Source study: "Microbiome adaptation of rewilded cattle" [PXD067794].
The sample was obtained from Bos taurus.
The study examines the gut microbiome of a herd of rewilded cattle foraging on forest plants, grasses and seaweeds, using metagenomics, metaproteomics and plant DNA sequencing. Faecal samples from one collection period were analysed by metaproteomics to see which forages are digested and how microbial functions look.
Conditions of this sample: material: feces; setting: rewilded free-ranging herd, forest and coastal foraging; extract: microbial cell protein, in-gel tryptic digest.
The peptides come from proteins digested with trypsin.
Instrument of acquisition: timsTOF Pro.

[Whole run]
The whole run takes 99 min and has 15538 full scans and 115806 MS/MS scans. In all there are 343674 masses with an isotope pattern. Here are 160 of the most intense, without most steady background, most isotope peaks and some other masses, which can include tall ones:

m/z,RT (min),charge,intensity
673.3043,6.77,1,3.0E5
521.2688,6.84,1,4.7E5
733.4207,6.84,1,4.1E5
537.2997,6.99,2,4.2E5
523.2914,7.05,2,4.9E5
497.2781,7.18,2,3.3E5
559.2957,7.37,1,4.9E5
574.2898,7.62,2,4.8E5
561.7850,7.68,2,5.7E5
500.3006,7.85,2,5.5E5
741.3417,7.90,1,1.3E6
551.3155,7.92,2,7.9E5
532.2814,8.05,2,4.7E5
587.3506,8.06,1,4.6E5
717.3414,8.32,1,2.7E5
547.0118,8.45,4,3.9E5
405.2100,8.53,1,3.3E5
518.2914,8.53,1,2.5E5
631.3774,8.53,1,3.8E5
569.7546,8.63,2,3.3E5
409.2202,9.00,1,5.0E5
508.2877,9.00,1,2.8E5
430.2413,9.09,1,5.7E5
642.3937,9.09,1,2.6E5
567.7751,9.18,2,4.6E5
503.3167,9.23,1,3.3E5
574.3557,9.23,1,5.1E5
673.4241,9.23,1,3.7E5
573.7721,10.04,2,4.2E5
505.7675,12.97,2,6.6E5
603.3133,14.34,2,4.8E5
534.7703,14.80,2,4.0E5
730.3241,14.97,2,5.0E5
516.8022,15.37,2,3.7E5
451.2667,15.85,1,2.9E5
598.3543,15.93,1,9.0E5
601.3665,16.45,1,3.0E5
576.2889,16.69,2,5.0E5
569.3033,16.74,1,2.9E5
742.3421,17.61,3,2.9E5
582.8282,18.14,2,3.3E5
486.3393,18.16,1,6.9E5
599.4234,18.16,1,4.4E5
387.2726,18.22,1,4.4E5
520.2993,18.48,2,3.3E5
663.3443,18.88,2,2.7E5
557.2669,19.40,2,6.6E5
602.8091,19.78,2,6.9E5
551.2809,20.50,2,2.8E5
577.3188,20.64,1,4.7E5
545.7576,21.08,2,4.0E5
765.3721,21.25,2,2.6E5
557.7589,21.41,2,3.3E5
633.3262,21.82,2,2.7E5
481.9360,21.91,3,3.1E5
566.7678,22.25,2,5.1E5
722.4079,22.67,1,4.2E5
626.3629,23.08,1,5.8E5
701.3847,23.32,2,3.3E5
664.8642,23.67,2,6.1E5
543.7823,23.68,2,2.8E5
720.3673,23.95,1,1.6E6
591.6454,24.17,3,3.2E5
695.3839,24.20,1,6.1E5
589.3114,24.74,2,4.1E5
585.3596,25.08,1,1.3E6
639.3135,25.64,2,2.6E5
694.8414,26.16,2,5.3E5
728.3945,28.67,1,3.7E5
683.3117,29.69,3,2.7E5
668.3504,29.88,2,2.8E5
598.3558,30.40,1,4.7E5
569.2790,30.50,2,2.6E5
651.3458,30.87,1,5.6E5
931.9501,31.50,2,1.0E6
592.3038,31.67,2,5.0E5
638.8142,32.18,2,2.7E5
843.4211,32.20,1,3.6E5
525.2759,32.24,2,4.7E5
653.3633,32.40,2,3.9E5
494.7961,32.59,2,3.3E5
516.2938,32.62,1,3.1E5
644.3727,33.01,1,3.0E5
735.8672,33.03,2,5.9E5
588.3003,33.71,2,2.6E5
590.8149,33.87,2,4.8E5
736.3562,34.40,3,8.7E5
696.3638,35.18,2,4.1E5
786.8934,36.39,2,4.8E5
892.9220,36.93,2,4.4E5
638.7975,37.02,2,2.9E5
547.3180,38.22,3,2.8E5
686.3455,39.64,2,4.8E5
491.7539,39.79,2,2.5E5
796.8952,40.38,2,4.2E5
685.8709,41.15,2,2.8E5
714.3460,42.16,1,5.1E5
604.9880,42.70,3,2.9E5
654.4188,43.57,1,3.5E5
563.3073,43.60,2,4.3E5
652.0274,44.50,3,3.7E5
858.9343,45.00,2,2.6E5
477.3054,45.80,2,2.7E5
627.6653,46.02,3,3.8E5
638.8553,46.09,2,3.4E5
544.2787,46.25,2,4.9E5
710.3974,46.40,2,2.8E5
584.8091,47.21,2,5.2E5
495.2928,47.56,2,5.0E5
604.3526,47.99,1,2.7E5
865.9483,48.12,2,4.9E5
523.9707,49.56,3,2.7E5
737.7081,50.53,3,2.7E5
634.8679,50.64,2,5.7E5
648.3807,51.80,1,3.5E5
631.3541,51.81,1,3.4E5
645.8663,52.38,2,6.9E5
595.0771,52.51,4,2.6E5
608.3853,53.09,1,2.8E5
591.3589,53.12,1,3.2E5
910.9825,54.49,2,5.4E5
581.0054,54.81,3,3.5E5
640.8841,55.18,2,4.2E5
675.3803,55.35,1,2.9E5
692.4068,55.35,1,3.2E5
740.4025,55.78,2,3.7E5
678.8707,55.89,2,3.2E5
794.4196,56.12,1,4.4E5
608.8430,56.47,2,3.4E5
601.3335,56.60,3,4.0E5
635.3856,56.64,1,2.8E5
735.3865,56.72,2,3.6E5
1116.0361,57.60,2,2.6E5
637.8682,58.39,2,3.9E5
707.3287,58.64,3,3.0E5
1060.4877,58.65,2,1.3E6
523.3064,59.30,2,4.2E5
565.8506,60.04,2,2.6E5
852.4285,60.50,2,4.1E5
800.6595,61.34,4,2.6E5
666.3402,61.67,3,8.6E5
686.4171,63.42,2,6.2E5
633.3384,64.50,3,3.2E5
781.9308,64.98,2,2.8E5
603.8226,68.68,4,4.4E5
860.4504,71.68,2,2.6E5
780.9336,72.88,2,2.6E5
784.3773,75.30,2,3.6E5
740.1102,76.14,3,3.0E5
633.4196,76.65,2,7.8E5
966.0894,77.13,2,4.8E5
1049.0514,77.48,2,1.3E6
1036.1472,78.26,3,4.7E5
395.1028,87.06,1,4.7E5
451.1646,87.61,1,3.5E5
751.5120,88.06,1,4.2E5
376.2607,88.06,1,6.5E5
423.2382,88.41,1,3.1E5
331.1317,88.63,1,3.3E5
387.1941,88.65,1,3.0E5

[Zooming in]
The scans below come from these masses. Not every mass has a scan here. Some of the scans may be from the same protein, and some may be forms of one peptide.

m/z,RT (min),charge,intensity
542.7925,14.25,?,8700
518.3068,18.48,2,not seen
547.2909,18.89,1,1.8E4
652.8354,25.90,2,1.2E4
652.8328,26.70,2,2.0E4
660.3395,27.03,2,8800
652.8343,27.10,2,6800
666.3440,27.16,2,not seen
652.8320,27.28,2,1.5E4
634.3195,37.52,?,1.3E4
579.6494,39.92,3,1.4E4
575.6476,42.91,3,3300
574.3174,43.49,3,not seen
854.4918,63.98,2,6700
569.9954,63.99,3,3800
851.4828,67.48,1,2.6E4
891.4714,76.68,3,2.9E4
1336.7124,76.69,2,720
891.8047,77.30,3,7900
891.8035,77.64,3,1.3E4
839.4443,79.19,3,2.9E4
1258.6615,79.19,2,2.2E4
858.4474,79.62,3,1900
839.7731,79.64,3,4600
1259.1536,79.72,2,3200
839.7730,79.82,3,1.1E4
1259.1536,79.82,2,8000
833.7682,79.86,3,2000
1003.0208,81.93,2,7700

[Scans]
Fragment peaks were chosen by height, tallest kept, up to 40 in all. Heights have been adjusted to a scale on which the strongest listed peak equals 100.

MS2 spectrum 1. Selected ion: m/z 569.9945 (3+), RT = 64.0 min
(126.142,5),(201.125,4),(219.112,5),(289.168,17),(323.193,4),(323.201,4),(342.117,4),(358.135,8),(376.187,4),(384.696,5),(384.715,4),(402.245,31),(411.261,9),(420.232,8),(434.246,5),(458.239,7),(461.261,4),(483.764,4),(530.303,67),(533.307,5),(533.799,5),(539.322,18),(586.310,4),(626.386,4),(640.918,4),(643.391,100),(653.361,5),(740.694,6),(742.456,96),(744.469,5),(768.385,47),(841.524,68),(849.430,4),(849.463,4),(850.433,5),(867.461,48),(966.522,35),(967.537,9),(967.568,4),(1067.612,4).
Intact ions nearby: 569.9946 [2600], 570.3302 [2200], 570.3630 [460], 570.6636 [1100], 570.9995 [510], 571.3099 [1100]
Peaks accounted for: 289.168 (y2 +NR) | 402.245 (y3 +L) | 530.303 (y4 +Q) | 643.391 (y5 +L) | 742.456 (y6 +V) | 841.524 (y7 +V) | 411.261 (b4) | 539.322 (b5 +Q) | 653.361 (b6 +N) | 768.385 (b7 +D) | 867.461 (b8 +V) | 966.522 (b9 +V) | 849.463 (b8-H2O) | 850.433 (b8-NH3) | 201.125 (internal-LS) | 358.135 (internal-QND)
Best match: PLSLQNDVVVLQLNR (very high, 99%)

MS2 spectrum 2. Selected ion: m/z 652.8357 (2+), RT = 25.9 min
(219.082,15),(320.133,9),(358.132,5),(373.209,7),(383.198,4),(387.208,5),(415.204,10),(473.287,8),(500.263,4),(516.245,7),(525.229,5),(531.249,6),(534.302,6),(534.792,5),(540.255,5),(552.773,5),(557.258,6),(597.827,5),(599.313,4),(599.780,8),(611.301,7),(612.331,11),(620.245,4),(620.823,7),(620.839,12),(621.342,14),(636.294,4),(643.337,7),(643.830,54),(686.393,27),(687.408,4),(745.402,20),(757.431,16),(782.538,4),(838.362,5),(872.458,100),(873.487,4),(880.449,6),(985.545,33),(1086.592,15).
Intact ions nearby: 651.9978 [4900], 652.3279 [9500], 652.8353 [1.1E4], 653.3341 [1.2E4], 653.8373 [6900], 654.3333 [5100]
Peaks accounted for: 473.287 (y4) | 686.393 (y6 +NV) | 757.431 (y7 +A) | 872.458 (y8 +N[+0.9840]) | 985.545 (y9 +L) | 1086.592 (y10 +T) | 219.082 (b2 +M[+15.9949]A) | 320.133 (b3 +T) | 534.792 (y10-H2O++) | 415.204 (b4-H2O) | 620.839 (precursor-CH4SO++) | 643.830 (precursor-H2O++) | 621.342 (precursor-CH4SO++ 13C)
Best match: M[+15.9949]ATLN[+0.9840]ANVQVAR (very high, 99%)

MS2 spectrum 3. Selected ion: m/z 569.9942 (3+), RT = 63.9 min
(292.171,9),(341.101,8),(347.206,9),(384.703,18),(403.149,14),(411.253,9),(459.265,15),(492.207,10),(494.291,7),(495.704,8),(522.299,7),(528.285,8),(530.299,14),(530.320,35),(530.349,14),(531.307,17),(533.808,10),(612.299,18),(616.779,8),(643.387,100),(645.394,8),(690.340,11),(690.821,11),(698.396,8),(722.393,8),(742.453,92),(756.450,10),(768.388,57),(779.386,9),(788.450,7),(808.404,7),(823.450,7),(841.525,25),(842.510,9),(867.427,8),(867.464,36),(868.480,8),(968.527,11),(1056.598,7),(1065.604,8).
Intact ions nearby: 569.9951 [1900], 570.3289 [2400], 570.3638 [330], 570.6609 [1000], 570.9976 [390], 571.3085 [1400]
Same precursor as scan 1 and at about the same time. The peaks in common include that scan's b4, b7, b8, y4, y5, y6 and y7.
Peaks accounted for: 530.299 (y4) | 643.387 (y5 +L) | 742.453 (y6 +V) | 841.525 (y7 +V) | 411.253 (b4) | 768.388 (b7 +QND) | 867.464 (b8 +V) | 1065.604 (b10 +VV) | 522.299 (b5-NH3)
Best match: PLSLQNDVVVLQLNR (high, 90%)

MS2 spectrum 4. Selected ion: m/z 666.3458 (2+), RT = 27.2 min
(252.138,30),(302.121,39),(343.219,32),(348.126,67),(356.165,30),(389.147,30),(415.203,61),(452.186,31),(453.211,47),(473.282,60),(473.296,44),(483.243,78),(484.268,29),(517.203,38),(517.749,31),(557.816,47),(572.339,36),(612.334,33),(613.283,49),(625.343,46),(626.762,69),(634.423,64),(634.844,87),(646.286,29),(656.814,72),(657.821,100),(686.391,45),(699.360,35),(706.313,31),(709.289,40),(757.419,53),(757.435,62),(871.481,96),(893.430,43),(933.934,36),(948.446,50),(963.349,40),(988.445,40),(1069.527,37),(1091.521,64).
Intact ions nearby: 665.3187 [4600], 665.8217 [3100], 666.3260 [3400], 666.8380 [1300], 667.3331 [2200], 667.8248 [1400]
Peaks accounted for: 473.282 (y4) | 686.391 (y6 +NV) | 757.435 (y7 +A) | 871.481 (y8 +N) | 348.126 (b3 +M[+15.9949]AT[+27.9949]) | 646.286 (b6 +LNA) | 484.268 (y9-NH3++) | 657.821 (precursor-NH3++)
Best match: M[+15.9949]AT[+27.9949]LNANVQVAR (very low, 35%)

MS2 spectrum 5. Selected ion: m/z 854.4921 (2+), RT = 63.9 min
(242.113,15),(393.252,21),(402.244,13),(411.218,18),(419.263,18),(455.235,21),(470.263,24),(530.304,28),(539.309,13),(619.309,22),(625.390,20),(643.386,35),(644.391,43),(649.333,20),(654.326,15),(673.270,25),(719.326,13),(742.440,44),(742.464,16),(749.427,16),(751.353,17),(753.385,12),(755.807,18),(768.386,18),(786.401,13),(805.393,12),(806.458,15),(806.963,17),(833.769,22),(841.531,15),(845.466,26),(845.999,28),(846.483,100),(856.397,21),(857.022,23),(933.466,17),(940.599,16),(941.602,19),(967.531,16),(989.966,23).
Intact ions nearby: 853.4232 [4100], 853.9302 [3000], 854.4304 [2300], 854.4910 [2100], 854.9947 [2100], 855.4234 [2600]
The same neutral mass as scan 1, in a different charge state and at about the same time. The peaks in common include scan 1's b5, b7, y3, y4, y5, y6 and y7.
Peaks accounted for: 402.244 (y3 +LNR) | 530.304 (y4 +Q) | 643.386 (y5 +L) | 742.464 (y6 +V) | 841.531 (y7 +V) | 940.599 (y8 +V) | 749.427 (y13++) | 539.309 (b5) | 768.386 (b7 +ND) | 393.252 (b4-H2O) | 751.353 (b7-NH3) | 941.602 (y8 13C)
Best match: PLSLQNDVVVLQLNR (very high, 99%)

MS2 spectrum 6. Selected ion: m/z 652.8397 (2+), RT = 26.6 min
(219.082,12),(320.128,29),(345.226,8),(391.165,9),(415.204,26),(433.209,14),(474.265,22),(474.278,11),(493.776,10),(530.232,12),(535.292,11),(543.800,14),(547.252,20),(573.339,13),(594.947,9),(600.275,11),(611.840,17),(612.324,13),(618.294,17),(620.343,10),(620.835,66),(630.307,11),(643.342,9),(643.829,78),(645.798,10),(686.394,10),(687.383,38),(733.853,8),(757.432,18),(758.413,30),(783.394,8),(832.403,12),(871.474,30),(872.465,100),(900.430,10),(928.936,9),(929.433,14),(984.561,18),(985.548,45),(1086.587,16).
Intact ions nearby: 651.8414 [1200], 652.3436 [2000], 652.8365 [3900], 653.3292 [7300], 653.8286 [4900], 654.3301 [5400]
The same precursor as scan 2. A modification may sit on another residue here, which would move the fragments between the two sites. The peaks in common include that scan's b2, b3, y8, y9 and y10.
Peaks accounted for: 345.226 (y3 +VAR) | 474.265 (y4 +Q[+0.9840]) | 573.339 (y5 +V) | 687.383 (y6 +N) | 758.413 (y7 +A) | 872.465 (y8 +N) | 985.548 (y9 +L) | 1086.587 (y10 +T) | 543.800 (y10++) | 219.082 (b2 +M[+15.9949]A) | 320.128 (b3 +T) | 433.209 (b4 +L) | 547.252 (b5 +N) | 618.294 (b6 +A) | 535.292 (y10-NH3++) | 415.204 (b4-H2O) | 530.232 (b5-NH3) | 600.275 (b6-H2O) | 620.835 (precursor-CH4SO++) | 643.829 (precursor-H2O++)
Best match: M[+15.9949]ATLNANVQ[+0.9840]VAR (high, 90%)

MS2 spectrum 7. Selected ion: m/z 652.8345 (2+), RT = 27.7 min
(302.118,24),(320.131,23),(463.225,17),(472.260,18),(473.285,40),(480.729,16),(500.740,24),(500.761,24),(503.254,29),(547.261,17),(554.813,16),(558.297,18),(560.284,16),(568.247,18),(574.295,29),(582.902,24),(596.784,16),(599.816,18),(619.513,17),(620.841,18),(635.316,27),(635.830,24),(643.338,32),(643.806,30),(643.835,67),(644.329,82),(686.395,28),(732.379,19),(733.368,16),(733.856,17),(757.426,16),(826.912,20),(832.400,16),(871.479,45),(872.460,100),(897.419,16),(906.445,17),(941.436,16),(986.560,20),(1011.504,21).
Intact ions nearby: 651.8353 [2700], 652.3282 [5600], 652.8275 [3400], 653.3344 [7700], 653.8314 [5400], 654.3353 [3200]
Peaks accounted for: none made
Best match: no reliable match

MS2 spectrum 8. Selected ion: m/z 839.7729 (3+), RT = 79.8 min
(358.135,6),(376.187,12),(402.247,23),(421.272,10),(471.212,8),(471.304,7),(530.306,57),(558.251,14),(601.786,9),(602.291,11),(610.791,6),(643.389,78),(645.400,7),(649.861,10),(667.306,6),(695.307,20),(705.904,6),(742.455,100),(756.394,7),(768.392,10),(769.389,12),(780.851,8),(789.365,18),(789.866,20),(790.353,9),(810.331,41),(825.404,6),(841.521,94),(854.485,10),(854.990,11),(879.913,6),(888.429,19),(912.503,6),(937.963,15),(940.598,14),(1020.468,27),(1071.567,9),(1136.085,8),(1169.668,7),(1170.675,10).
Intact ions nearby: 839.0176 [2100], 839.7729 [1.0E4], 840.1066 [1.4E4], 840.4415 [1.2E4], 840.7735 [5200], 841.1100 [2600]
Against scan 5, the neutral mass is about 809.33 Da heavier. Shared peaks include that scan's y3, y4, y5, y6, y7 and y8.
Peaks accounted for: 402.247 (y3 +LNR) | 530.306 (y4 +Q) | 643.389 (y5 +L) | 742.455 (y6 +V) | 841.521 (y7 +V) | 421.272 (y7++) | 940.598 (y8 +V) | 1169.668 (y10 +ND) | 705.904 (y12++ +LQ) | 854.485 (y15++ +PLS) | 1071.567 (y19++) | 1136.085 (y20++ +E) | 376.187 (b3 +VFE) | 695.307 (b6 +N[+0.9840]GF) | 810.331 (b7 +D) | 1020.468 (b9 +PL) | 667.306 (a6) | 358.135 (internal-QND) | 854.990 (y15++ 13C) | 1170.675 (y10 13C)
Best match: VFEN[+0.9840]GFDPLSLQNDVVVLQLNR (high, 95%)

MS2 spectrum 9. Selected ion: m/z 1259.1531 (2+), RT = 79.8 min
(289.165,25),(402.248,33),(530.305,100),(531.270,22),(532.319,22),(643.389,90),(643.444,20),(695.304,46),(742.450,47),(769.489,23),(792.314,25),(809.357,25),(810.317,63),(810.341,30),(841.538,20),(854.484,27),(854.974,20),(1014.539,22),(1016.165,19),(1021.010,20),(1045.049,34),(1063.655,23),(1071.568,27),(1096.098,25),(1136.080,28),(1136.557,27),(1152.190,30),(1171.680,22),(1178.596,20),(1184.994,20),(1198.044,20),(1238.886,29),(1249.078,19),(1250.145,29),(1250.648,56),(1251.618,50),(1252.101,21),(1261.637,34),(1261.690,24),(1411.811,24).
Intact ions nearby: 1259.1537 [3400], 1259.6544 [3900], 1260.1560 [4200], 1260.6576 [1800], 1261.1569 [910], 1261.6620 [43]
Peaks accounted for: 289.165 (y2 +NR) | 402.248 (y3 +L) | 530.305 (y4 +Q) | 643.389 (y5 +L) | 742.450 (y6 +V) | 841.538 (y7 +V) | 854.484 (y15++) | 1071.568 (y19++) | 1136.080 (y20++ +E) | 695.304 (b6) | 810.341 (b7 +D) | 792.314 (b7-H2O) | 1250.145 (precursor-H2O++) | 1250.648 (precursor-NH3++)
Best match: VFEN[+0.9840]GFDPLSLQNDVVVLQLNR (very low, 35%) or VFENGFDPLSLQ[+0.9840]NDVVVLQLNR (very low, 25%) or VFENGFDPLSLQN[+0.9840]DVVVLQLNR (very low, 15%)
These differ only in where the modification sits.

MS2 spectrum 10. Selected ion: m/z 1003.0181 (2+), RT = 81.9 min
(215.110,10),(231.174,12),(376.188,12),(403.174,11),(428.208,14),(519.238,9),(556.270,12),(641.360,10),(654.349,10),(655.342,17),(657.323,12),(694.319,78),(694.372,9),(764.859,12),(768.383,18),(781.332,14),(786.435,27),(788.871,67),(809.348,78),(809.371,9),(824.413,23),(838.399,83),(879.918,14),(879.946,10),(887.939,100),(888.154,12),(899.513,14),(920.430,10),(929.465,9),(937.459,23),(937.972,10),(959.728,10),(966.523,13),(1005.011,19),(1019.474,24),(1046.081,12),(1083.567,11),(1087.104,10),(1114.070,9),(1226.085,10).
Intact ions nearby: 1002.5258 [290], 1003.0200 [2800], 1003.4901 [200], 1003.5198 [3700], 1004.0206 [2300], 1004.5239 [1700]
Peaks accounted for: 231.174 (y2 +VL) | 786.435 (y7) | 899.513 (y8 +L) | 376.188 (b3 +VFE) | 694.319 (b6 +NGF) | 809.348 (b7 +D) | 1019.474 (b9 +PL) | 641.360 (y6-NH3)
Best match: VFENGFDPLSLQNDVVVL (high, 90%)

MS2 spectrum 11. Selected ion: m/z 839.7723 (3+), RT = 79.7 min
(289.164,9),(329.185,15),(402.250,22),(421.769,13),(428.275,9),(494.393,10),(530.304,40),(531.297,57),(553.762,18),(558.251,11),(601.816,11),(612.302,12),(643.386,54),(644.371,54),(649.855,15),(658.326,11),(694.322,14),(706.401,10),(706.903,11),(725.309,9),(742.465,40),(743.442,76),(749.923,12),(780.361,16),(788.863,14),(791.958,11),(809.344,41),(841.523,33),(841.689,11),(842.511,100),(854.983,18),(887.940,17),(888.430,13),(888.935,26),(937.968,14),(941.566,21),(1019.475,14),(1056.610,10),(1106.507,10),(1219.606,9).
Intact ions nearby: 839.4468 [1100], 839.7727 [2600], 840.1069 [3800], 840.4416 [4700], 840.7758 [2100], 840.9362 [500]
Relative to scan 10, this peptide measures about 512.27 Da heavier. The peaks in common include scan 10's b6, b7 and b9. Moved by the same mass: that scan's y2 to 743.442 (y6 here).
Peaks accounted for: 289.164 (y2 +NR) | 402.250 (y3 +L) | 531.297 (y4 +Q[+0.9840]) | 644.371 (y5 +L) | 743.442 (y6 +V) | 842.511 (y7 +V) | 941.566 (y8 +V) | 1056.610 (y9 +D) | 649.855 (y11++ +QN) | 706.401 (y12++ +L) | 749.923 (y13++ +S) | 854.983 (y15++ +PL) | 694.322 (b6) | 809.344 (b7 +D) | 1019.475 (b9 +PL) | 1106.507 (b10 +S) | 1219.606 (b11 +L) | 329.185 (internal-SLQ) | 706.903 (y12++ 13C)
Best match: VFENGFDPLSLQNDVVVLQ[+0.9840]LNR (moderate, 80%)

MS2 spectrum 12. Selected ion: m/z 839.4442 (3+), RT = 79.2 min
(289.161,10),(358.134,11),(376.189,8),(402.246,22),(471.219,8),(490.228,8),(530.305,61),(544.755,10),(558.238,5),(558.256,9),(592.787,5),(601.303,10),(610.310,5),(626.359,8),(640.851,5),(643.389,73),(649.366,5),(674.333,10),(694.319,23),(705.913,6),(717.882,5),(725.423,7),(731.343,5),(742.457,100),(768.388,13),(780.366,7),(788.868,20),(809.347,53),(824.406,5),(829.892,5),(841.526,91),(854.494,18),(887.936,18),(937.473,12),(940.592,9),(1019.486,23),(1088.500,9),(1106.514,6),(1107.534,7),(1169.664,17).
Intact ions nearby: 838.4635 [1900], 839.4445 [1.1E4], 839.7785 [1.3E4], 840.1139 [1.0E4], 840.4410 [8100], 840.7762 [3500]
Compared with scan 8, the neutral mass is about 0.99 Da lighter. The peaks in common include that scan's y4, y5, y6, y7, y8, y10, y12++ and y15++. Shifted by that mass: that scan's b6 to 694.319, b7 to 809.347, b9 to 1019.486.
Peaks accounted for: 289.161 (y2 +NR) | 402.246 (y3 +L) | 530.305 (y4 +Q) | 643.389 (y5 +L) | 742.457 (y6 +V) | 841.526 (y7 +V) | 940.592 (y8 +V) | 1169.664 (y10 +ND) | 649.366 (y11++ +Q) | 705.913 (y12++ +L) | 854.494 (y15++ +PLS) | 376.189 (b3 +VFE) | 490.228 (b4 +N) | 694.319 (b6 +GF) | 809.347 (b7 +D) | 1019.486 (b9 +PL) | 1106.514 (b10 +S) | 626.359 (y5-NH3) | 725.423 (y6-NH3) | 640.851 (y11-NH3++) | 1088.500 (b10-H2O) | 358.134 (internal-QND) | 471.219 (internal-LQND)
Best match: VFENGFDPLSLQNDVVVLQLNR (very high, 99%)

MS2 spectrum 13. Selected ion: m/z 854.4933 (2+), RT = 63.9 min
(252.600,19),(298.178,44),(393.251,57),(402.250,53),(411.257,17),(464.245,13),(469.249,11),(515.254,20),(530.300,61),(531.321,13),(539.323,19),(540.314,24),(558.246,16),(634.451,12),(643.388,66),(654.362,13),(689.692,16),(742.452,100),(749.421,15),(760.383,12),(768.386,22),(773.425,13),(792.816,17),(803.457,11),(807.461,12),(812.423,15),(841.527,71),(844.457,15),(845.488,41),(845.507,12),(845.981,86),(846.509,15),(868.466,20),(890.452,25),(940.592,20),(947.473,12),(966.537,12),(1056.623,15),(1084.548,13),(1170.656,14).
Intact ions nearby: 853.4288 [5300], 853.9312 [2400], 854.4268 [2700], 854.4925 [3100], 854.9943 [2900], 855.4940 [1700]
Same precursor as scan 5 and at about the same time. The peaks in common include that scan's b7, y3, y4, y5, y6, y7, y8 and y13++.
Peaks accounted for: 402.250 (y3 +LNR) | 530.300 (y4 +Q) | 643.388 (y5 +L) | 742.452 (y6 +V) | 841.527 (y7 +V) | 940.592 (y8 +V) | 749.421 (y13++) | 298.178 (b3 +PLS) | 411.257 (b4 +L) | 539.323 (b5 +Q) | 768.386 (b7 +ND) | 966.537 (b9 +VV) | 393.251 (b4-H2O) | 845.488 (precursor-H2O++) | 845.981 (precursor-NH3++)
Best match: PLSLQNDVVVLQLNR (very high, 99%)

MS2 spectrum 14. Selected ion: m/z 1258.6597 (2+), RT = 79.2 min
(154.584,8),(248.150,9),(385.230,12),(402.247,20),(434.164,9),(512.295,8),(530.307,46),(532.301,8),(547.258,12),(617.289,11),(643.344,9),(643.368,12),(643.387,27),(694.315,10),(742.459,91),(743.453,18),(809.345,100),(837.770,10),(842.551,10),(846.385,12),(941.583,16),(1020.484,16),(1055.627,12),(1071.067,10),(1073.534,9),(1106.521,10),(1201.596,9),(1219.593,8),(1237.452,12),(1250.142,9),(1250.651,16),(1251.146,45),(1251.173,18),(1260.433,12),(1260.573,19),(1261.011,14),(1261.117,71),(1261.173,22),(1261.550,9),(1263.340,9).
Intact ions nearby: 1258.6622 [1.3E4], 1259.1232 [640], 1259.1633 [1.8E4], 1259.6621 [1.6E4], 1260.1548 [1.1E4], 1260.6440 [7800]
The same neutral mass as scan 12, in a different charge state and at about the same time. Recurring here: that scan's b6, b7, b10, y3, y4, y5 and y6.
Peaks accounted for: 402.247 (y3 +LNR) | 530.307 (y4 +Q) | 643.387 (y5 +L) | 742.459 (y6 +V) | 1055.627 (y9 +DVV) | 1071.067 (y19++) | 547.258 (b5) | 694.315 (b6 +F) | 809.345 (b7 +D) | 1106.521 (b10 +PLS) | 1219.593 (b11 +L) | 512.295 (y4-H2O) | 1201.596 (b11-H2O) | 1250.142 (precursor-NH3++) | 1250.651 (precursor-NH3++ 13C) | 1251.146 (precursor-NH3++ 13C2)
Best match: VFENGFDPLSLQNDVVVLQLNR (very high, 99%)

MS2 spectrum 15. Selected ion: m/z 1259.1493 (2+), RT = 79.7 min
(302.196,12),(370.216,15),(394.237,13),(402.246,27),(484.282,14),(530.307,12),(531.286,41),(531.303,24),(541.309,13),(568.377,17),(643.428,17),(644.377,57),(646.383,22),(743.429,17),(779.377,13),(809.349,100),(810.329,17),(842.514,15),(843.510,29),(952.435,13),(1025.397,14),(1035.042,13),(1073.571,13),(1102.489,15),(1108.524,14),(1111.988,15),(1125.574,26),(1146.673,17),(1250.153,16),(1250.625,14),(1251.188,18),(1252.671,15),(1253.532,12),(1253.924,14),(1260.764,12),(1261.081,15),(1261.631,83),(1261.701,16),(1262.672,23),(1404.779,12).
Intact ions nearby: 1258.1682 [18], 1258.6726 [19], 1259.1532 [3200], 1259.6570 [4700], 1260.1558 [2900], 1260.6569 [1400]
Against scan 12, the neutral mass is about 0.97 Da heavier. The peaks in common include that scan's b7 and y3. Moved by the same mass: that scan's y4 to 531.286, y5 to 644.377, y6 to 743.429, y7 to 842.514.
Peaks accounted for: 402.246 (y3 +LNR) | 531.286 (y4 +Q[+0.9840]) | 644.377 (y5 +L) | 743.429 (y6 +V) | 842.514 (y7 +V) | 809.349 (b7) | 1250.153 (precursor-H2O++) | 1250.625 (precursor-NH3++)
Best match: VFENGFDPLSLQNDVVVLQ[+0.9840]LNR (moderate, 65%)

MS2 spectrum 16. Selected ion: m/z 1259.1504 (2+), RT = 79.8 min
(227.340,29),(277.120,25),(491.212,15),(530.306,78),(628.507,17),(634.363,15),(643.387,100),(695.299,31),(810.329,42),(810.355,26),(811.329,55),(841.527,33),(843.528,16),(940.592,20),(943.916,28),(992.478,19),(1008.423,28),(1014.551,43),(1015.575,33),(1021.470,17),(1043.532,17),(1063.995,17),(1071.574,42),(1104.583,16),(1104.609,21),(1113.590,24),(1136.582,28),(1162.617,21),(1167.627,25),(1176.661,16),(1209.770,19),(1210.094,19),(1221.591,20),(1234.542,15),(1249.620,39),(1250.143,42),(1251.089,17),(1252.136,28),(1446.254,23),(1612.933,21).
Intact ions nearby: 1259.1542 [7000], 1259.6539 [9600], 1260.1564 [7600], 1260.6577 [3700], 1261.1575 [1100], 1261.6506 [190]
The same neutral mass as scan 8, in a different charge state and at about the same time. Shared peaks include scan 8's b6, b7, y4, y5, y7, y8 and y19++.
Peaks accounted for: 530.306 (y4) | 643.387 (y5 +L) | 841.527 (y7 +VV) | 940.592 (y8 +V) | 1071.574 (y19++) | 491.212 (b4) | 695.299 (b6 +GF) | 810.329 (b7 +D) | 1250.143 (precursor-H2O++)
Best match: VFEN[+0.9840]GFDPLSLQNDVVVLQLNR (high, 85%)

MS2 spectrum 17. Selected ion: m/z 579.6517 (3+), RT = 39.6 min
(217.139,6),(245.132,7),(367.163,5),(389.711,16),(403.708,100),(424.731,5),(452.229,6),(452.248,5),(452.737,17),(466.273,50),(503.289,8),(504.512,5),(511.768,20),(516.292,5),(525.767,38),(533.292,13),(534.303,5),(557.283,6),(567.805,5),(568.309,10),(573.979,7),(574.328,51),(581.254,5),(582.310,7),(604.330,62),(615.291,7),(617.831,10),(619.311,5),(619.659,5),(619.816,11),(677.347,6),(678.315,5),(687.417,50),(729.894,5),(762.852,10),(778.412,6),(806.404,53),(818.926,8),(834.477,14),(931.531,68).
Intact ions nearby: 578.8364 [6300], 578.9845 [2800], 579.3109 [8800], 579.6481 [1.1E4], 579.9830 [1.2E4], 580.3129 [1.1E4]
Peaks accounted for: 503.289 (y4) | 574.328 (y5 +A) | 687.417 (y6 +I) | 834.477 (y7 +F) | 931.531 (y8 +P) | 466.273 (y8++) | 533.292 (b5) | 604.330 (b6 +A) | 806.404 (b7 +W[+15.9949]) | 403.708 (b7++) | 452.229 (b8++ +P) | 525.767 (b9++ +F) | 582.310 (b10++ +I) | 617.831 (b11++ +A) | 778.412 (a7) | 573.979 (precursor-NH3+++)
Best match: AARPHAW[+15.9949]PFIASLQR (high, 90%)

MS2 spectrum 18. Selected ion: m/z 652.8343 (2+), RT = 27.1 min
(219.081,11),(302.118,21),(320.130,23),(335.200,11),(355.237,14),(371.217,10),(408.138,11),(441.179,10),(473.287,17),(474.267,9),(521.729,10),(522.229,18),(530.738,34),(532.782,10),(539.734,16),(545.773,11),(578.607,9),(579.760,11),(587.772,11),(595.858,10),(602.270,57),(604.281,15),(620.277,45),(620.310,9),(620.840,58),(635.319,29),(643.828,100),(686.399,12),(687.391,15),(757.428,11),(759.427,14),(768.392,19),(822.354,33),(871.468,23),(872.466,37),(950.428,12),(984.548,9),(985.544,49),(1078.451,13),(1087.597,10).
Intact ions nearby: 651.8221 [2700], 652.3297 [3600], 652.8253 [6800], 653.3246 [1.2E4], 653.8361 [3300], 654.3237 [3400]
The same precursor as scan 2. Shared peaks include that scan's b2, b3, y4, y6, y8 and y9.
Peaks accounted for: 473.287 (y4) | 686.399 (y6 +NV) | 872.466 (y8 +N[+0.9840]A) | 985.544 (y9 +L) | 219.081 (b2 +M[+15.9949]A) | 320.130 (b3 +T) | 302.118 (b3-H2O) | 768.392 (b8-CH4SO) | 620.840 (precursor-CH4SO++) | 643.828 (precursor-H2O++)
Best match: M[+15.9949]ATLN[+0.9840]ANVQVAR (moderate, 70%)

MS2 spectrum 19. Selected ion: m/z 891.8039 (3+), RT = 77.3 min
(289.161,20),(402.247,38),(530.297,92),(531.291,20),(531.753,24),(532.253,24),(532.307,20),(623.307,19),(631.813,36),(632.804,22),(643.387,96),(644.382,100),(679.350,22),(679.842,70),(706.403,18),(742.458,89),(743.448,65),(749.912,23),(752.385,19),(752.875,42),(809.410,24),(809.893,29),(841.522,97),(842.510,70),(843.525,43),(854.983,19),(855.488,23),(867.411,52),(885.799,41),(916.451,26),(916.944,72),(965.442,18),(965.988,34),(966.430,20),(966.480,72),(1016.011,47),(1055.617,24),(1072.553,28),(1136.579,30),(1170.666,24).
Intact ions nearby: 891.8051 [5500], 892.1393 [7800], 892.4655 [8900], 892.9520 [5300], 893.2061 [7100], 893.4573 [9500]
Against scan 8, the neutral mass is about 156.09 Da heavier. Shared peaks include scan 8's y3, y4, y5, y6 and y7.
Peaks accounted for: 289.161 (y2 +NR) | 402.247 (y3 +L) | 530.297 (y4 +Q) | 643.387 (y5 +L) | 742.458 (y6 +V) | 841.522 (y7 +V) | 1055.617 (y9 +DV) | 706.403 (y12++ +LQN[+0.9840]) | 749.912 (y13++ +S) | 854.983 (y15++ +PL) | 965.442 (b8) | 531.753 (b9++ +P) | 631.813 (b11++ +LS) | 752.385 (b13++ +LQ) | 809.893 (b14++ +N[+0.9840]) | 867.411 (b15++ +D) | 916.944 (b16++ +V) | 966.480 (b17++ +V) | 1016.011 (b18++ +V) | 1072.553 (b19++ +L) | 1136.579 (b20++ +Q) | 623.307 (b11-NH3++) | 679.350 (b12-H2O++) | 679.842 (b12-NH3++) | 885.799 (precursor-H2O+++) | 532.253 (b9++ 13C) | 855.488 (y15++ 13C)
Best match: RVFENGFDPLSLQN[+0.9840]DVVVLQLNR (low, 60%) or RVFENGFDPLSLQ[+0.9840]NDVVVLQLNR (very low, 35%)
These differ only in where the modification sits.

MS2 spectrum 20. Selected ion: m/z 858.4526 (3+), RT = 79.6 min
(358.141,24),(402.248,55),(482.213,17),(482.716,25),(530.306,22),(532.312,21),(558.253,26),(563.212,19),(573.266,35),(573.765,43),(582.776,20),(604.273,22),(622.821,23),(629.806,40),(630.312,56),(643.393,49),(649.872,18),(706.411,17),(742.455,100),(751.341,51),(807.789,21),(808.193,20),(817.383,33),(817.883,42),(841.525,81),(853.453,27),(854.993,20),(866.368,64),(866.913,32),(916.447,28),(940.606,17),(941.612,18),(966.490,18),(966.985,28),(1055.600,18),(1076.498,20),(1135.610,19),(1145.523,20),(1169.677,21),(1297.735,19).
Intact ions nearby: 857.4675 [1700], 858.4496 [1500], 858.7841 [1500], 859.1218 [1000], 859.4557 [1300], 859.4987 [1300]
Compared with scan 12, this peptide measures about 57.03 Da heavier. Shared peaks include that scan's y3, y4, y5, y6, y7, y8 and y10. Shifted by that mass: scan 12's b6 to 751.341, b7 to 866.368, b9 to 1076.498.
Peaks accounted for: 402.248 (y3 +LNR) | 530.306 (y4 +Q) | 643.393 (y5 +L) | 742.455 (y6 +V) | 841.525 (y7 +V) | 940.606 (y8 +V) | 1055.600 (y9 +D) | 1169.677 (y10 +N) | 1297.735 (y11 +Q) | 1135.610 (y20++) | 604.273 (b5) | 751.341 (b6 +F) | 866.368 (b7 +D) | 1076.498 (b9 +PL) | 1145.523 (b10-H2O) | 941.612 (y8 13C)
Best match: [+57.0215]-VFENGFDPLSLQNDVVVLQLNR (moderate, 70%)

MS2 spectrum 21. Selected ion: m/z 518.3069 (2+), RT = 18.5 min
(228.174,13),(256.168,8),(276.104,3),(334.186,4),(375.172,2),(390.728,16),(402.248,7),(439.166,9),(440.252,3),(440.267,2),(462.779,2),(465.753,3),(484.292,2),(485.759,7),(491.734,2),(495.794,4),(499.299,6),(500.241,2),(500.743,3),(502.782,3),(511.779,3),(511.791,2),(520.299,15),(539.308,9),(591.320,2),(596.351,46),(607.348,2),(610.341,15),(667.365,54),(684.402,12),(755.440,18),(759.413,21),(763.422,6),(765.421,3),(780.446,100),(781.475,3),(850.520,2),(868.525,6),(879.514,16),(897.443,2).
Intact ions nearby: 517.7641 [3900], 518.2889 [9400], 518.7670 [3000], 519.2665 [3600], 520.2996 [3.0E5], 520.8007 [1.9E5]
Peaks accounted for: 402.248 (y3 +NLR) | 539.308 (y4 +H) | 610.341 (y5 +A) | 667.365 (y6 +G) | 334.186 (y6++) | 780.446 (y7 +L) | 390.728 (y7++) | 879.514 (y8 +V) | 440.267 (y8++) | 256.168 (b2 +[+57.0215]-VV) | 763.422 (y7-NH3) | 228.174 (a2)
Best match: [+57.0215]-VVLGAHNLR (moderate, 80%)

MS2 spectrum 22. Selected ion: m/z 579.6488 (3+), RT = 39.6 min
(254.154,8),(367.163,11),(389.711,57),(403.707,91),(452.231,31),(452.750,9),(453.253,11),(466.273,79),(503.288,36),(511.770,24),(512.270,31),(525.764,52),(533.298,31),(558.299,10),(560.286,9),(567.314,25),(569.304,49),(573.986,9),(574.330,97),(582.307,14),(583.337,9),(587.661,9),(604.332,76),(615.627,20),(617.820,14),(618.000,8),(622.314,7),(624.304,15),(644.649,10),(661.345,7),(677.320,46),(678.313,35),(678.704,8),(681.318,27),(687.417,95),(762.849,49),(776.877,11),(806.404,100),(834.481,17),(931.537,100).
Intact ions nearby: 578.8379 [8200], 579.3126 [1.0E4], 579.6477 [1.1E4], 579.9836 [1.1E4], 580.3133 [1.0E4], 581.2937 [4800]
Same precursor as scan 17 and at about the same time. Shared peaks include that scan's b10++, b11++, y4, y5, y6, y7, y8 and y8++.
Peaks accounted for: 503.288 (y4) | 574.330 (y5 +A) | 687.417 (y6 +I) | 834.481 (y7 +F) | 931.537 (y8 +P) | 466.273 (y8++) | 567.314 (y9++ +W[+15.9949]) | 533.298 (b5) | 604.332 (b6 +A) | 806.404 (b7 +W[+15.9949]) | 403.707 (b7++) | 452.231 (b8++ +P) | 525.764 (b9++ +F) | 582.307 (b10++ +I) | 617.820 (b11++ +A) | 661.345 (b12++ +S) | 558.299 (y9-H2O++) | 560.286 (internal-W[+15.9949]PFI)
Best match: AARPHAW[+15.9949]PFIASLQR (high, 90%)

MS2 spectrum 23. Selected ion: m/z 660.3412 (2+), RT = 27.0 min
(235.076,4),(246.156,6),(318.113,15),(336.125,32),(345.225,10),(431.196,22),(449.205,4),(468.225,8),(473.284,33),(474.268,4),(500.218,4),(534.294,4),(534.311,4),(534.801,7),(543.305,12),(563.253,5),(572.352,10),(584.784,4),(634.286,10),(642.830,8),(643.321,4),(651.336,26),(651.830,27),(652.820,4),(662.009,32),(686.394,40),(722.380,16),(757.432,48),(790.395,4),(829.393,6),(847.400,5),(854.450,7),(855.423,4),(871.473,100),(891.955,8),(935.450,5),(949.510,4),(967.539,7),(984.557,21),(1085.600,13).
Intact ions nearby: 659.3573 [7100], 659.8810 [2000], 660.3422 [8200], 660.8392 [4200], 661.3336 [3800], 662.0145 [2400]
Relative to scan 2, this peptide measures about 15.01 Da heavier. Recurring here: that scan's y4, y6 and y7.
Peaks accounted for: 246.156 (y2 +AR) | 345.225 (y3 +V) | 473.284 (y4 +Q) | 572.352 (y5 +V) | 686.394 (y6 +N) | 757.432 (y7 +A) | 871.473 (y8 +N) | 984.557 (y9 +L) | 1085.600 (y10 +T) | 543.305 (y10++) | 235.076 (b2 +M[+31.9898]A) | 336.125 (b3 +T) | 449.205 (b4 +L) | 563.253 (b5 +N) | 634.286 (b6 +A) | 847.400 (b8 +NV) | 854.450 (y8-NH3) | 967.539 (y9-NH3) | 534.294 (y10-H2O++) | 534.801 (y10-NH3++) | 318.113 (b3-H2O) | 431.196 (b4-H2O) | 829.393 (b8-H2O) | 651.336 (precursor-H2O++) | 651.830 (precursor-NH3++)
Best match: M[+31.9898]ATLNANVQVAR (high, 85%)

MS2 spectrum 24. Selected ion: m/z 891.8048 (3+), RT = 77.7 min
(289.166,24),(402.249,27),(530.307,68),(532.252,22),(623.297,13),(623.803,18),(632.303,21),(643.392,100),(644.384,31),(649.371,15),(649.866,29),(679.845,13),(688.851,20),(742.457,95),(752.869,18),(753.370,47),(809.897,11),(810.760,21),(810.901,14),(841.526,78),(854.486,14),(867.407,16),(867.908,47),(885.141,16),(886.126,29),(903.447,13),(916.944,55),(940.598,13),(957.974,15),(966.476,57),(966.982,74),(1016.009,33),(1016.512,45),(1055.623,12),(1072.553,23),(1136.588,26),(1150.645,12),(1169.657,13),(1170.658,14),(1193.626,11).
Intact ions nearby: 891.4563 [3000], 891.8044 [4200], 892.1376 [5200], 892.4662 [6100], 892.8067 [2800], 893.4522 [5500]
Compared with scan 8, this peptide measures about 156.10 Da heavier. Recurring here: that scan's y3, y4, y5, y6, y7, y8, y10 and y15++.
Peaks accounted for: 289.166 (y2 +NR) | 402.249 (y3 +L) | 530.307 (y4 +Q) | 643.392 (y5 +L) | 742.457 (y6 +V) | 841.526 (y7 +V) | 940.598 (y8 +V) | 1055.623 (y9 +D) | 1169.657 (y10 +N) | 649.371 (y11++ +Q) | 854.486 (y15++) | 532.252 (b9++) | 632.303 (b11++ +LS) | 688.851 (b12++ +L) | 752.869 (b13++ +Q) | 809.897 (b14++ +N) | 867.407 (b15++ +D) | 916.944 (b16++ +V) | 966.476 (b17++ +V) | 1016.009 (b18++ +V) | 1072.553 (b19++ +L) | 1136.588 (b20++ +Q) | 623.297 (b11-H2O++) | 623.803 (b11-NH3++) | 679.845 (b12-H2O++) | 957.974 (b17-NH3++) | 886.126 (precursor-NH3+++) | 966.982 (b17++ 13C) | 1016.512 (b18++ 13C) | 1170.658 (y10 13C)
Best match: RVFEN[+0.9840]GFDPLSLQNDVVVLQLNR (high, 85%)

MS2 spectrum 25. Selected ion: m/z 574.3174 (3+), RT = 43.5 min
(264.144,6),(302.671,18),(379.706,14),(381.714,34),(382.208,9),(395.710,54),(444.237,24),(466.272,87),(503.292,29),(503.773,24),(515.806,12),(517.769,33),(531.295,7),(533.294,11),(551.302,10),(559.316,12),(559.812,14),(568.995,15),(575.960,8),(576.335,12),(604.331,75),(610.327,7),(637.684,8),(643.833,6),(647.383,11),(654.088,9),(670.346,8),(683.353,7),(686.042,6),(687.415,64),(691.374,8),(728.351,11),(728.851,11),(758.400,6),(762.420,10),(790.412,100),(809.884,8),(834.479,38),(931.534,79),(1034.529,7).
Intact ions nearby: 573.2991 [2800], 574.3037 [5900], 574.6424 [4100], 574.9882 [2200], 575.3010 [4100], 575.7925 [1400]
Compared with scan 22, the neutral mass is about 15.99 Da lighter. The peaks in common include scan 22's b5, b6, y4, y6, y7, y8 and y8++. Shifted by that mass, divided by the ion's charge: scan 22's b7 to 790.412, b7++ to 395.710, b8++ to 444.237, b9++ to 517.769, y9++ to 559.316.
Peaks accounted for: 503.292 (y4) | 687.415 (y6 +IA) | 834.479 (y7 +F) | 931.534 (y8 +P) | 466.272 (y8++) | 559.316 (y9++ +W) | 533.294 (b5) | 604.331 (b6 +A) | 302.671 (b6++) | 790.412 (b7 +W) | 395.710 (b7++) | 444.237 (b8++ +P) | 1034.529 (b9 +F) | 517.769 (b9++) | 576.335 (a6) | 762.420 (a7)
Best match: AARPHAWPFIASLQR (high, 90%)

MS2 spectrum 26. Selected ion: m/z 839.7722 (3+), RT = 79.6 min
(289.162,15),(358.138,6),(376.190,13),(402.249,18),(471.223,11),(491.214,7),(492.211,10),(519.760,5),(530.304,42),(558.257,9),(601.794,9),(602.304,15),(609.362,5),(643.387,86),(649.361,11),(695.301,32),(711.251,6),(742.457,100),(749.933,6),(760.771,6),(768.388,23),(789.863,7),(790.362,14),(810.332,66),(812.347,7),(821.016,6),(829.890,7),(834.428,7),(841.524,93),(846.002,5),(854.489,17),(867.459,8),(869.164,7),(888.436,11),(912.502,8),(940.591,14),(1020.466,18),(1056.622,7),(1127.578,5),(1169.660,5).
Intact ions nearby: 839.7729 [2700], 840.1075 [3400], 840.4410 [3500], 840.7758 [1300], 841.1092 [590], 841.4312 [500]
The same precursor as scan 8 and at about the same time. Shared peaks include that scan's y3, y4, y5, y6, y7, y8, y10 and y15++.
Peaks accounted for: 289.162 (y2 +NR) | 402.249 (y3 +L) | 530.304 (y4 +Q) | 643.387 (y5 +L) | 742.457 (y6 +V) | 841.524 (y7 +V) | 940.591 (y8 +V) | 1169.660 (y10 +ND) | 649.361 (y11++ +Q) | 854.489 (y15++) | 376.190 (b3 +VFE) | 491.214 (b4 +N[+0.9840]) | 695.301 (b6 +GF) | 810.332 (b7 +D) | 1020.466 (b9 +PL) | 1127.578 (y20-NH3++) | 358.138 (internal-QND)
Best match: VFEN[+0.9840]GFDPLSLQNDVVVLQLNR (very high, 98%)

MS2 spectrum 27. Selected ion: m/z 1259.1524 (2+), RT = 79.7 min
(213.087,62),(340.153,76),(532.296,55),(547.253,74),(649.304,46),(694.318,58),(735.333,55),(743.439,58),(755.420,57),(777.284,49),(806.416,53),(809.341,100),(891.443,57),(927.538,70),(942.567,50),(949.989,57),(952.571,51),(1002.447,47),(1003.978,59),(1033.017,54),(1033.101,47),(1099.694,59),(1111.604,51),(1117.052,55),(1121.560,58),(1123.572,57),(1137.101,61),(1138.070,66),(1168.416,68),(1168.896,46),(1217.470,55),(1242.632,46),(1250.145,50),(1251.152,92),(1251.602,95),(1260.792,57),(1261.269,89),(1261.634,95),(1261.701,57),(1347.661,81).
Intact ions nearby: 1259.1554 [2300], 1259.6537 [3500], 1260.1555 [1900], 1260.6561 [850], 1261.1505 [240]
Peaks accounted for: 743.439 (y6) | 547.253 (b5) | 694.318 (b6 +F) | 809.341 (b7 +D) | 1347.661 (b12) | 1002.447 (b9-NH3) | 1250.145 (precursor-H2O++)
Best match: VFENGFDPLSLQNDVVVLQ[+0.9840]LNR (very low, 25%) or VFENGFDPLSLQNDVVVLQLN[+0.9840]R (very low, 10%)
These differ only in where the modification sits.

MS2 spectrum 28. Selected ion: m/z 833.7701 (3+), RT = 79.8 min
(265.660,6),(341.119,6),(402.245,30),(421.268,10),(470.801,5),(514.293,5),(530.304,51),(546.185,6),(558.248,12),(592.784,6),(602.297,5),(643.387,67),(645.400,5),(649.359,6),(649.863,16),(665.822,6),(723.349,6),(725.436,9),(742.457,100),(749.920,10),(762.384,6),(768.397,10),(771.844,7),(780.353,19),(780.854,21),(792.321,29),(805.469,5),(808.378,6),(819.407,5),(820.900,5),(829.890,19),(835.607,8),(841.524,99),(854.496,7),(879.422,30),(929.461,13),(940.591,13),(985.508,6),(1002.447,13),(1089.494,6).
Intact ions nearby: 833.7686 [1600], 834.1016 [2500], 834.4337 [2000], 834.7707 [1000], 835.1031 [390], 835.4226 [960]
Peaks accounted for: 402.245 (y3 +LNR) | 530.304 (y4 +Q) | 265.660 (y4++) | 643.387 (y5 +L) | 742.457 (y6 +V) | 841.524 (y7 +V) | 421.268 (y7++) | 940.591 (y8 +V) | 470.801 (y8++) | 649.359 (y11++ +QND) | 854.496 (y15++) | 792.321 (b7) | 1002.447 (b9 +PL) | 1089.494 (b10 +S) | 725.436 (y6-NH3)
Best match: VFEN[-17.0265]GFDPLSLQNDVVVLQLNR (very low, 35%)

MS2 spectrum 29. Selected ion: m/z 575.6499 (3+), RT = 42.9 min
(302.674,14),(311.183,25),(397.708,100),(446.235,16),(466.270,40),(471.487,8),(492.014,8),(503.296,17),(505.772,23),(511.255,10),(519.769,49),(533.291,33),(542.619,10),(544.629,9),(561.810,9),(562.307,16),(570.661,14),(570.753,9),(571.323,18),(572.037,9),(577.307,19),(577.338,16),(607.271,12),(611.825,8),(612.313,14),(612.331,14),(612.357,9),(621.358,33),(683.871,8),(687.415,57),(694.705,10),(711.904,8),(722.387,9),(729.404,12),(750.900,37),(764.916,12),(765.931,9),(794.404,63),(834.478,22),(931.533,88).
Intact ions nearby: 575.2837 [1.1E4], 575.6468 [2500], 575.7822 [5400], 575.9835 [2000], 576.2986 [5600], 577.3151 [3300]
Peaks accounted for: 503.296 (y4) | 687.415 (y6 +IA) | 834.478 (y7 +F) | 931.533 (y8 +P) | 466.270 (y8++) | 533.291 (b5) | 302.674 (b6++ +A) | 794.404 (b7 +W[+3.9949]) | 397.708 (b7++) | 446.235 (b8++ +P) | 519.769 (b9++ +F) | 611.825 (b11++ +IA) | 511.255 (b9-NH3++)
Best match: AARPHAW[+3.9949]PFIASLQR (low, 40%)

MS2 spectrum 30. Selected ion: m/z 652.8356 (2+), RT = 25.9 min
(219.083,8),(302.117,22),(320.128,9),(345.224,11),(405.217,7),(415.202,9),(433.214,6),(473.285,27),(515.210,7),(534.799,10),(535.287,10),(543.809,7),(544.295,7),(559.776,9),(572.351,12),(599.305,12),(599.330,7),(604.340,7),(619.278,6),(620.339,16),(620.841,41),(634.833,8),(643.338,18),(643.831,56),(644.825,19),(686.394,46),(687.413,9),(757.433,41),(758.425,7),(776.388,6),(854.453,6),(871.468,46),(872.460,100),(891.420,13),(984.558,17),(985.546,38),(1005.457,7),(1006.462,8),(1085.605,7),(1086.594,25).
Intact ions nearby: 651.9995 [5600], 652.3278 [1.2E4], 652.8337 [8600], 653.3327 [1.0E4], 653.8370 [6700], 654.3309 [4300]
The same precursor as scan 2 and at about the same time. The peaks in common include that scan's b2, b3, y4, y6, y7, y8, y9 and y10.
Peaks accounted for: 345.224 (y3 +VAR) | 473.285 (y4 +Q) | 572.351 (y5 +V) | 686.394 (y6 +N) | 757.433 (y7 +A) | 872.460 (y8 +N[+0.9840]) | 985.546 (y9 +L) | 1086.594 (y10 +T) | 219.083 (b2 +M[+15.9949]A) | 320.128 (b3 +T) | 433.214 (b4 +L) | 619.278 (b6 +N[+0.9840]A) | 534.799 (y10-H2O++) | 535.287 (y10-NH3++) | 302.117 (b3-H2O) | 415.202 (b4-H2O) | 405.217 (a4) | 620.841 (precursor-CH4SO++) | 643.831 (precursor-H2O++)
Best match: M[+15.9949]ATLN[+0.9840]ANVQVAR (very high, 99%)

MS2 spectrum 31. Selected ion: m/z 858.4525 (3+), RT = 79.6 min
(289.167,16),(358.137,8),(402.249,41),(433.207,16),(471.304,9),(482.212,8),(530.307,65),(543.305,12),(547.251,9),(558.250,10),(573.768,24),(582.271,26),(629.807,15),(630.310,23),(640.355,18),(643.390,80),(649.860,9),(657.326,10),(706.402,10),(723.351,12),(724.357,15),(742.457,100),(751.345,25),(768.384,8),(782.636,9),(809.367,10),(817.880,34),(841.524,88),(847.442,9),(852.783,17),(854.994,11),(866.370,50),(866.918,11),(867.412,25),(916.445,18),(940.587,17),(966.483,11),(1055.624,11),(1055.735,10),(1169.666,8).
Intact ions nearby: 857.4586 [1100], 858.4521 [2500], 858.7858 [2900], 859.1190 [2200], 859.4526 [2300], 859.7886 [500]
Compared with scan 12, this peptide measures about 57.02 Da heavier. Shared peaks include scan 12's y2, y3, y4, y5, y6, y7, y8 and y10. Shifted by that mass: scan 12's b3 to 433.207, b4 to 547.251, b6 to 751.345, b7 to 866.370.
Peaks accounted for: 289.167 (y2 +NR) | 402.249 (y3 +L) | 530.307 (y4 +Q) | 643.390 (y5 +L) | 742.457 (y6 +V) | 841.524 (y7 +V) | 940.587 (y8 +V) | 1055.624 (y9 +D) | 1169.666 (y10 +N) | 433.207 (b3 +[+57.0215]-VFE) | 547.251 (b4 +N) | 751.345 (b6 +GF) | 866.370 (b7 +D) | 640.355 (y11-H2O++) | 723.351 (a6) | 852.783 (precursor-NH3+++) | 358.137 (internal-QND)
Best match: [+57.0215]-VFENGFDPLSLQNDVVVLQLNR (moderate, 75%)

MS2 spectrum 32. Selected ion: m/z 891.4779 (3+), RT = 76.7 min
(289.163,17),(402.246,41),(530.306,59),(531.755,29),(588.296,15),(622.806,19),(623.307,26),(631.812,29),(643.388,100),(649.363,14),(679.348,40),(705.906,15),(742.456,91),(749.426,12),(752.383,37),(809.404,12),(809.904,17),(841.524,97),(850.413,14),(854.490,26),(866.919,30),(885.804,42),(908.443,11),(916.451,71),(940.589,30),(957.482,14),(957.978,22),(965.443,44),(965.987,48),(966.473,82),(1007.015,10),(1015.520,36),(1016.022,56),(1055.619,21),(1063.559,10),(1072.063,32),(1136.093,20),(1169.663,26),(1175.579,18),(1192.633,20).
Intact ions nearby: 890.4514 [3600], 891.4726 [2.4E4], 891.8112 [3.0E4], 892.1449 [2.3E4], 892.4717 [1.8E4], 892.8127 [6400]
Against scan 24, the neutral mass is about 0.98 Da lighter. Shared peaks include scan 24's y5, y6, y7, y8, y9, y10, y11++ and y15++. Moved by the same mass, divided by the ion's charge: scan 24's b9++ to 531.755, b11++ to 631.812, b13++ to 752.383, b14++ to 809.404, b15++ to 866.919.
Peaks accounted for: 289.163 (y2 +NR) | 402.246 (y3 +L) | 530.306 (y4 +Q) | 643.388 (y5 +L) | 742.456 (y6 +V) | 841.524 (y7 +V) | 940.589 (y8 +V) | 1055.619 (y9 +D) | 1169.663 (y10 +N) | 649.363 (y11++ +Q) | 705.906 (y12++ +L) | 749.426 (y13++ +S) | 854.490 (y15++ +PL) | 850.413 (b7) | 965.443 (b8 +D) | 531.755 (b9++ +P) | 1175.579 (b10 +L) | 588.296 (b10++) | 631.812 (b11++ +S) | 752.383 (b13++ +LQ) | 809.404 (b14++ +N) | 866.919 (b15++ +D) | 916.451 (b16++ +V) | 965.987 (b17++ +V) | 1015.520 (b18++ +V) | 1072.063 (b19++ +L) | 1136.093 (b20++ +Q) | 1192.633 (b21++ +L) | 622.806 (b11-H2O++) | 679.348 (b12-H2O++) | 1007.015 (b18-NH3++) | 1063.559 (b19-NH3++) | 885.804 (precursor-NH3+++) | 623.307 (b11-H2O++ 13C) | 809.904 (b14++ 13C) | 1016.022 (b18++ 13C)
Best match: RVFENGFDPLSLQNDVVVLQLNR (very high, 99%)

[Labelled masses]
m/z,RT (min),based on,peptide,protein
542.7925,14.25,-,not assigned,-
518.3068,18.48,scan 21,[+57.0215]-VVLGAHNLR (uncertain),"ELANE, if the peptide is right"
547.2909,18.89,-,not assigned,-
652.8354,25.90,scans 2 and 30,M[+15.9949]ATLN[+0.9840]ANVQVAR,ELANE
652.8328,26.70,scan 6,M[+15.9949]ATLNANVQ[+0.9840]VAR,ELANE
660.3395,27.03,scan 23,M[+31.9898]ATLNANVQVAR,ELANE
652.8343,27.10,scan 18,M[+15.9949]ATLN[+0.9840]ANVQVAR (uncertain),"ELANE, if the peptide is right"
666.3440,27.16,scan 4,M[+15.9949]AT[+27.9949]LNANVQVAR (only a guess),"ELANE, if the peptide is right"
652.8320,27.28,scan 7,not assigned,-
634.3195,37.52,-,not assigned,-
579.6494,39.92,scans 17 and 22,AARPHAW[+15.9949]PFIASLQR,ELANE
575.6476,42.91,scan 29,AARPHAW[+3.9949]PFIASLQR (only a guess),"ELANE, if the peptide is right"
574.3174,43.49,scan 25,AARPHAWPFIASLQR,ELANE
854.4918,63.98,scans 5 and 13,PLSLQNDVVVLQLNR,ELANE
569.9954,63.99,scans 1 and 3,PLSLQNDVVVLQLNR,ELANE
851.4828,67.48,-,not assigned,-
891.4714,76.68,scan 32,RVFENGFDPLSLQNDVVVLQLNR,ELANE
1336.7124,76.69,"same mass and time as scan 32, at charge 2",RVFENGFDPLSLQNDVVVLQLNR,ELANE
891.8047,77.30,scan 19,RVFENGFDPLSLQN[+0.9840]DVVVLQLNR (site uncertain),ELANE
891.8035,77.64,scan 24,RVFEN[+0.9840]GFDPLSLQNDVVVLQLNR,ELANE
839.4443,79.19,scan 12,VFENGFDPLSLQNDVVVLQLNR,ELANE
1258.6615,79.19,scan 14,VFENGFDPLSLQNDVVVLQLNR,ELANE
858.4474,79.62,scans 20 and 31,[+57.0215]-VFENGFDPLSLQNDVVVLQLNR (uncertain),"ELANE, if the peptide is right"
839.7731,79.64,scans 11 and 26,VFEN[+0.9840]GFDPLSLQNDVVVLQLNR,ELANE
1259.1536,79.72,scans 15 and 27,VFENGFDPLSLQNDVVVLQ[+0.9840]LNR (uncertain),"ELANE, if the peptide is right"
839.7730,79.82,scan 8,VFEN[+0.9840]GFDPLSLQNDVVVLQLNR,ELANE
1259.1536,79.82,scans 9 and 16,VFEN[+0.9840]GFDPLSLQNDVVVLQLNR,ELANE
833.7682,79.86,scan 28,VFEN[-17.0265]GFDPLSLQNDVVVLQLNR (only a guess),"ELANE, if the peptide is right"
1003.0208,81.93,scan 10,VFENGFDPLSLQNDVVVL,ELANE

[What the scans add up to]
- Scans 1, 2, 3, 5, 6, 8, 10, 12, 13, 14, 16, 17, 19, 22, 23, 24, 25, 26, 30 and 32: 6 peptides of Elastase, neutrophil expressed (ELANE, G3MWP1). These scans cover residues 35-49 and 103-137 of its 284 residues. Scans 4, 9, 11, 15, 18, 20, 21, 27, 28, 29 and 31 may belong here too.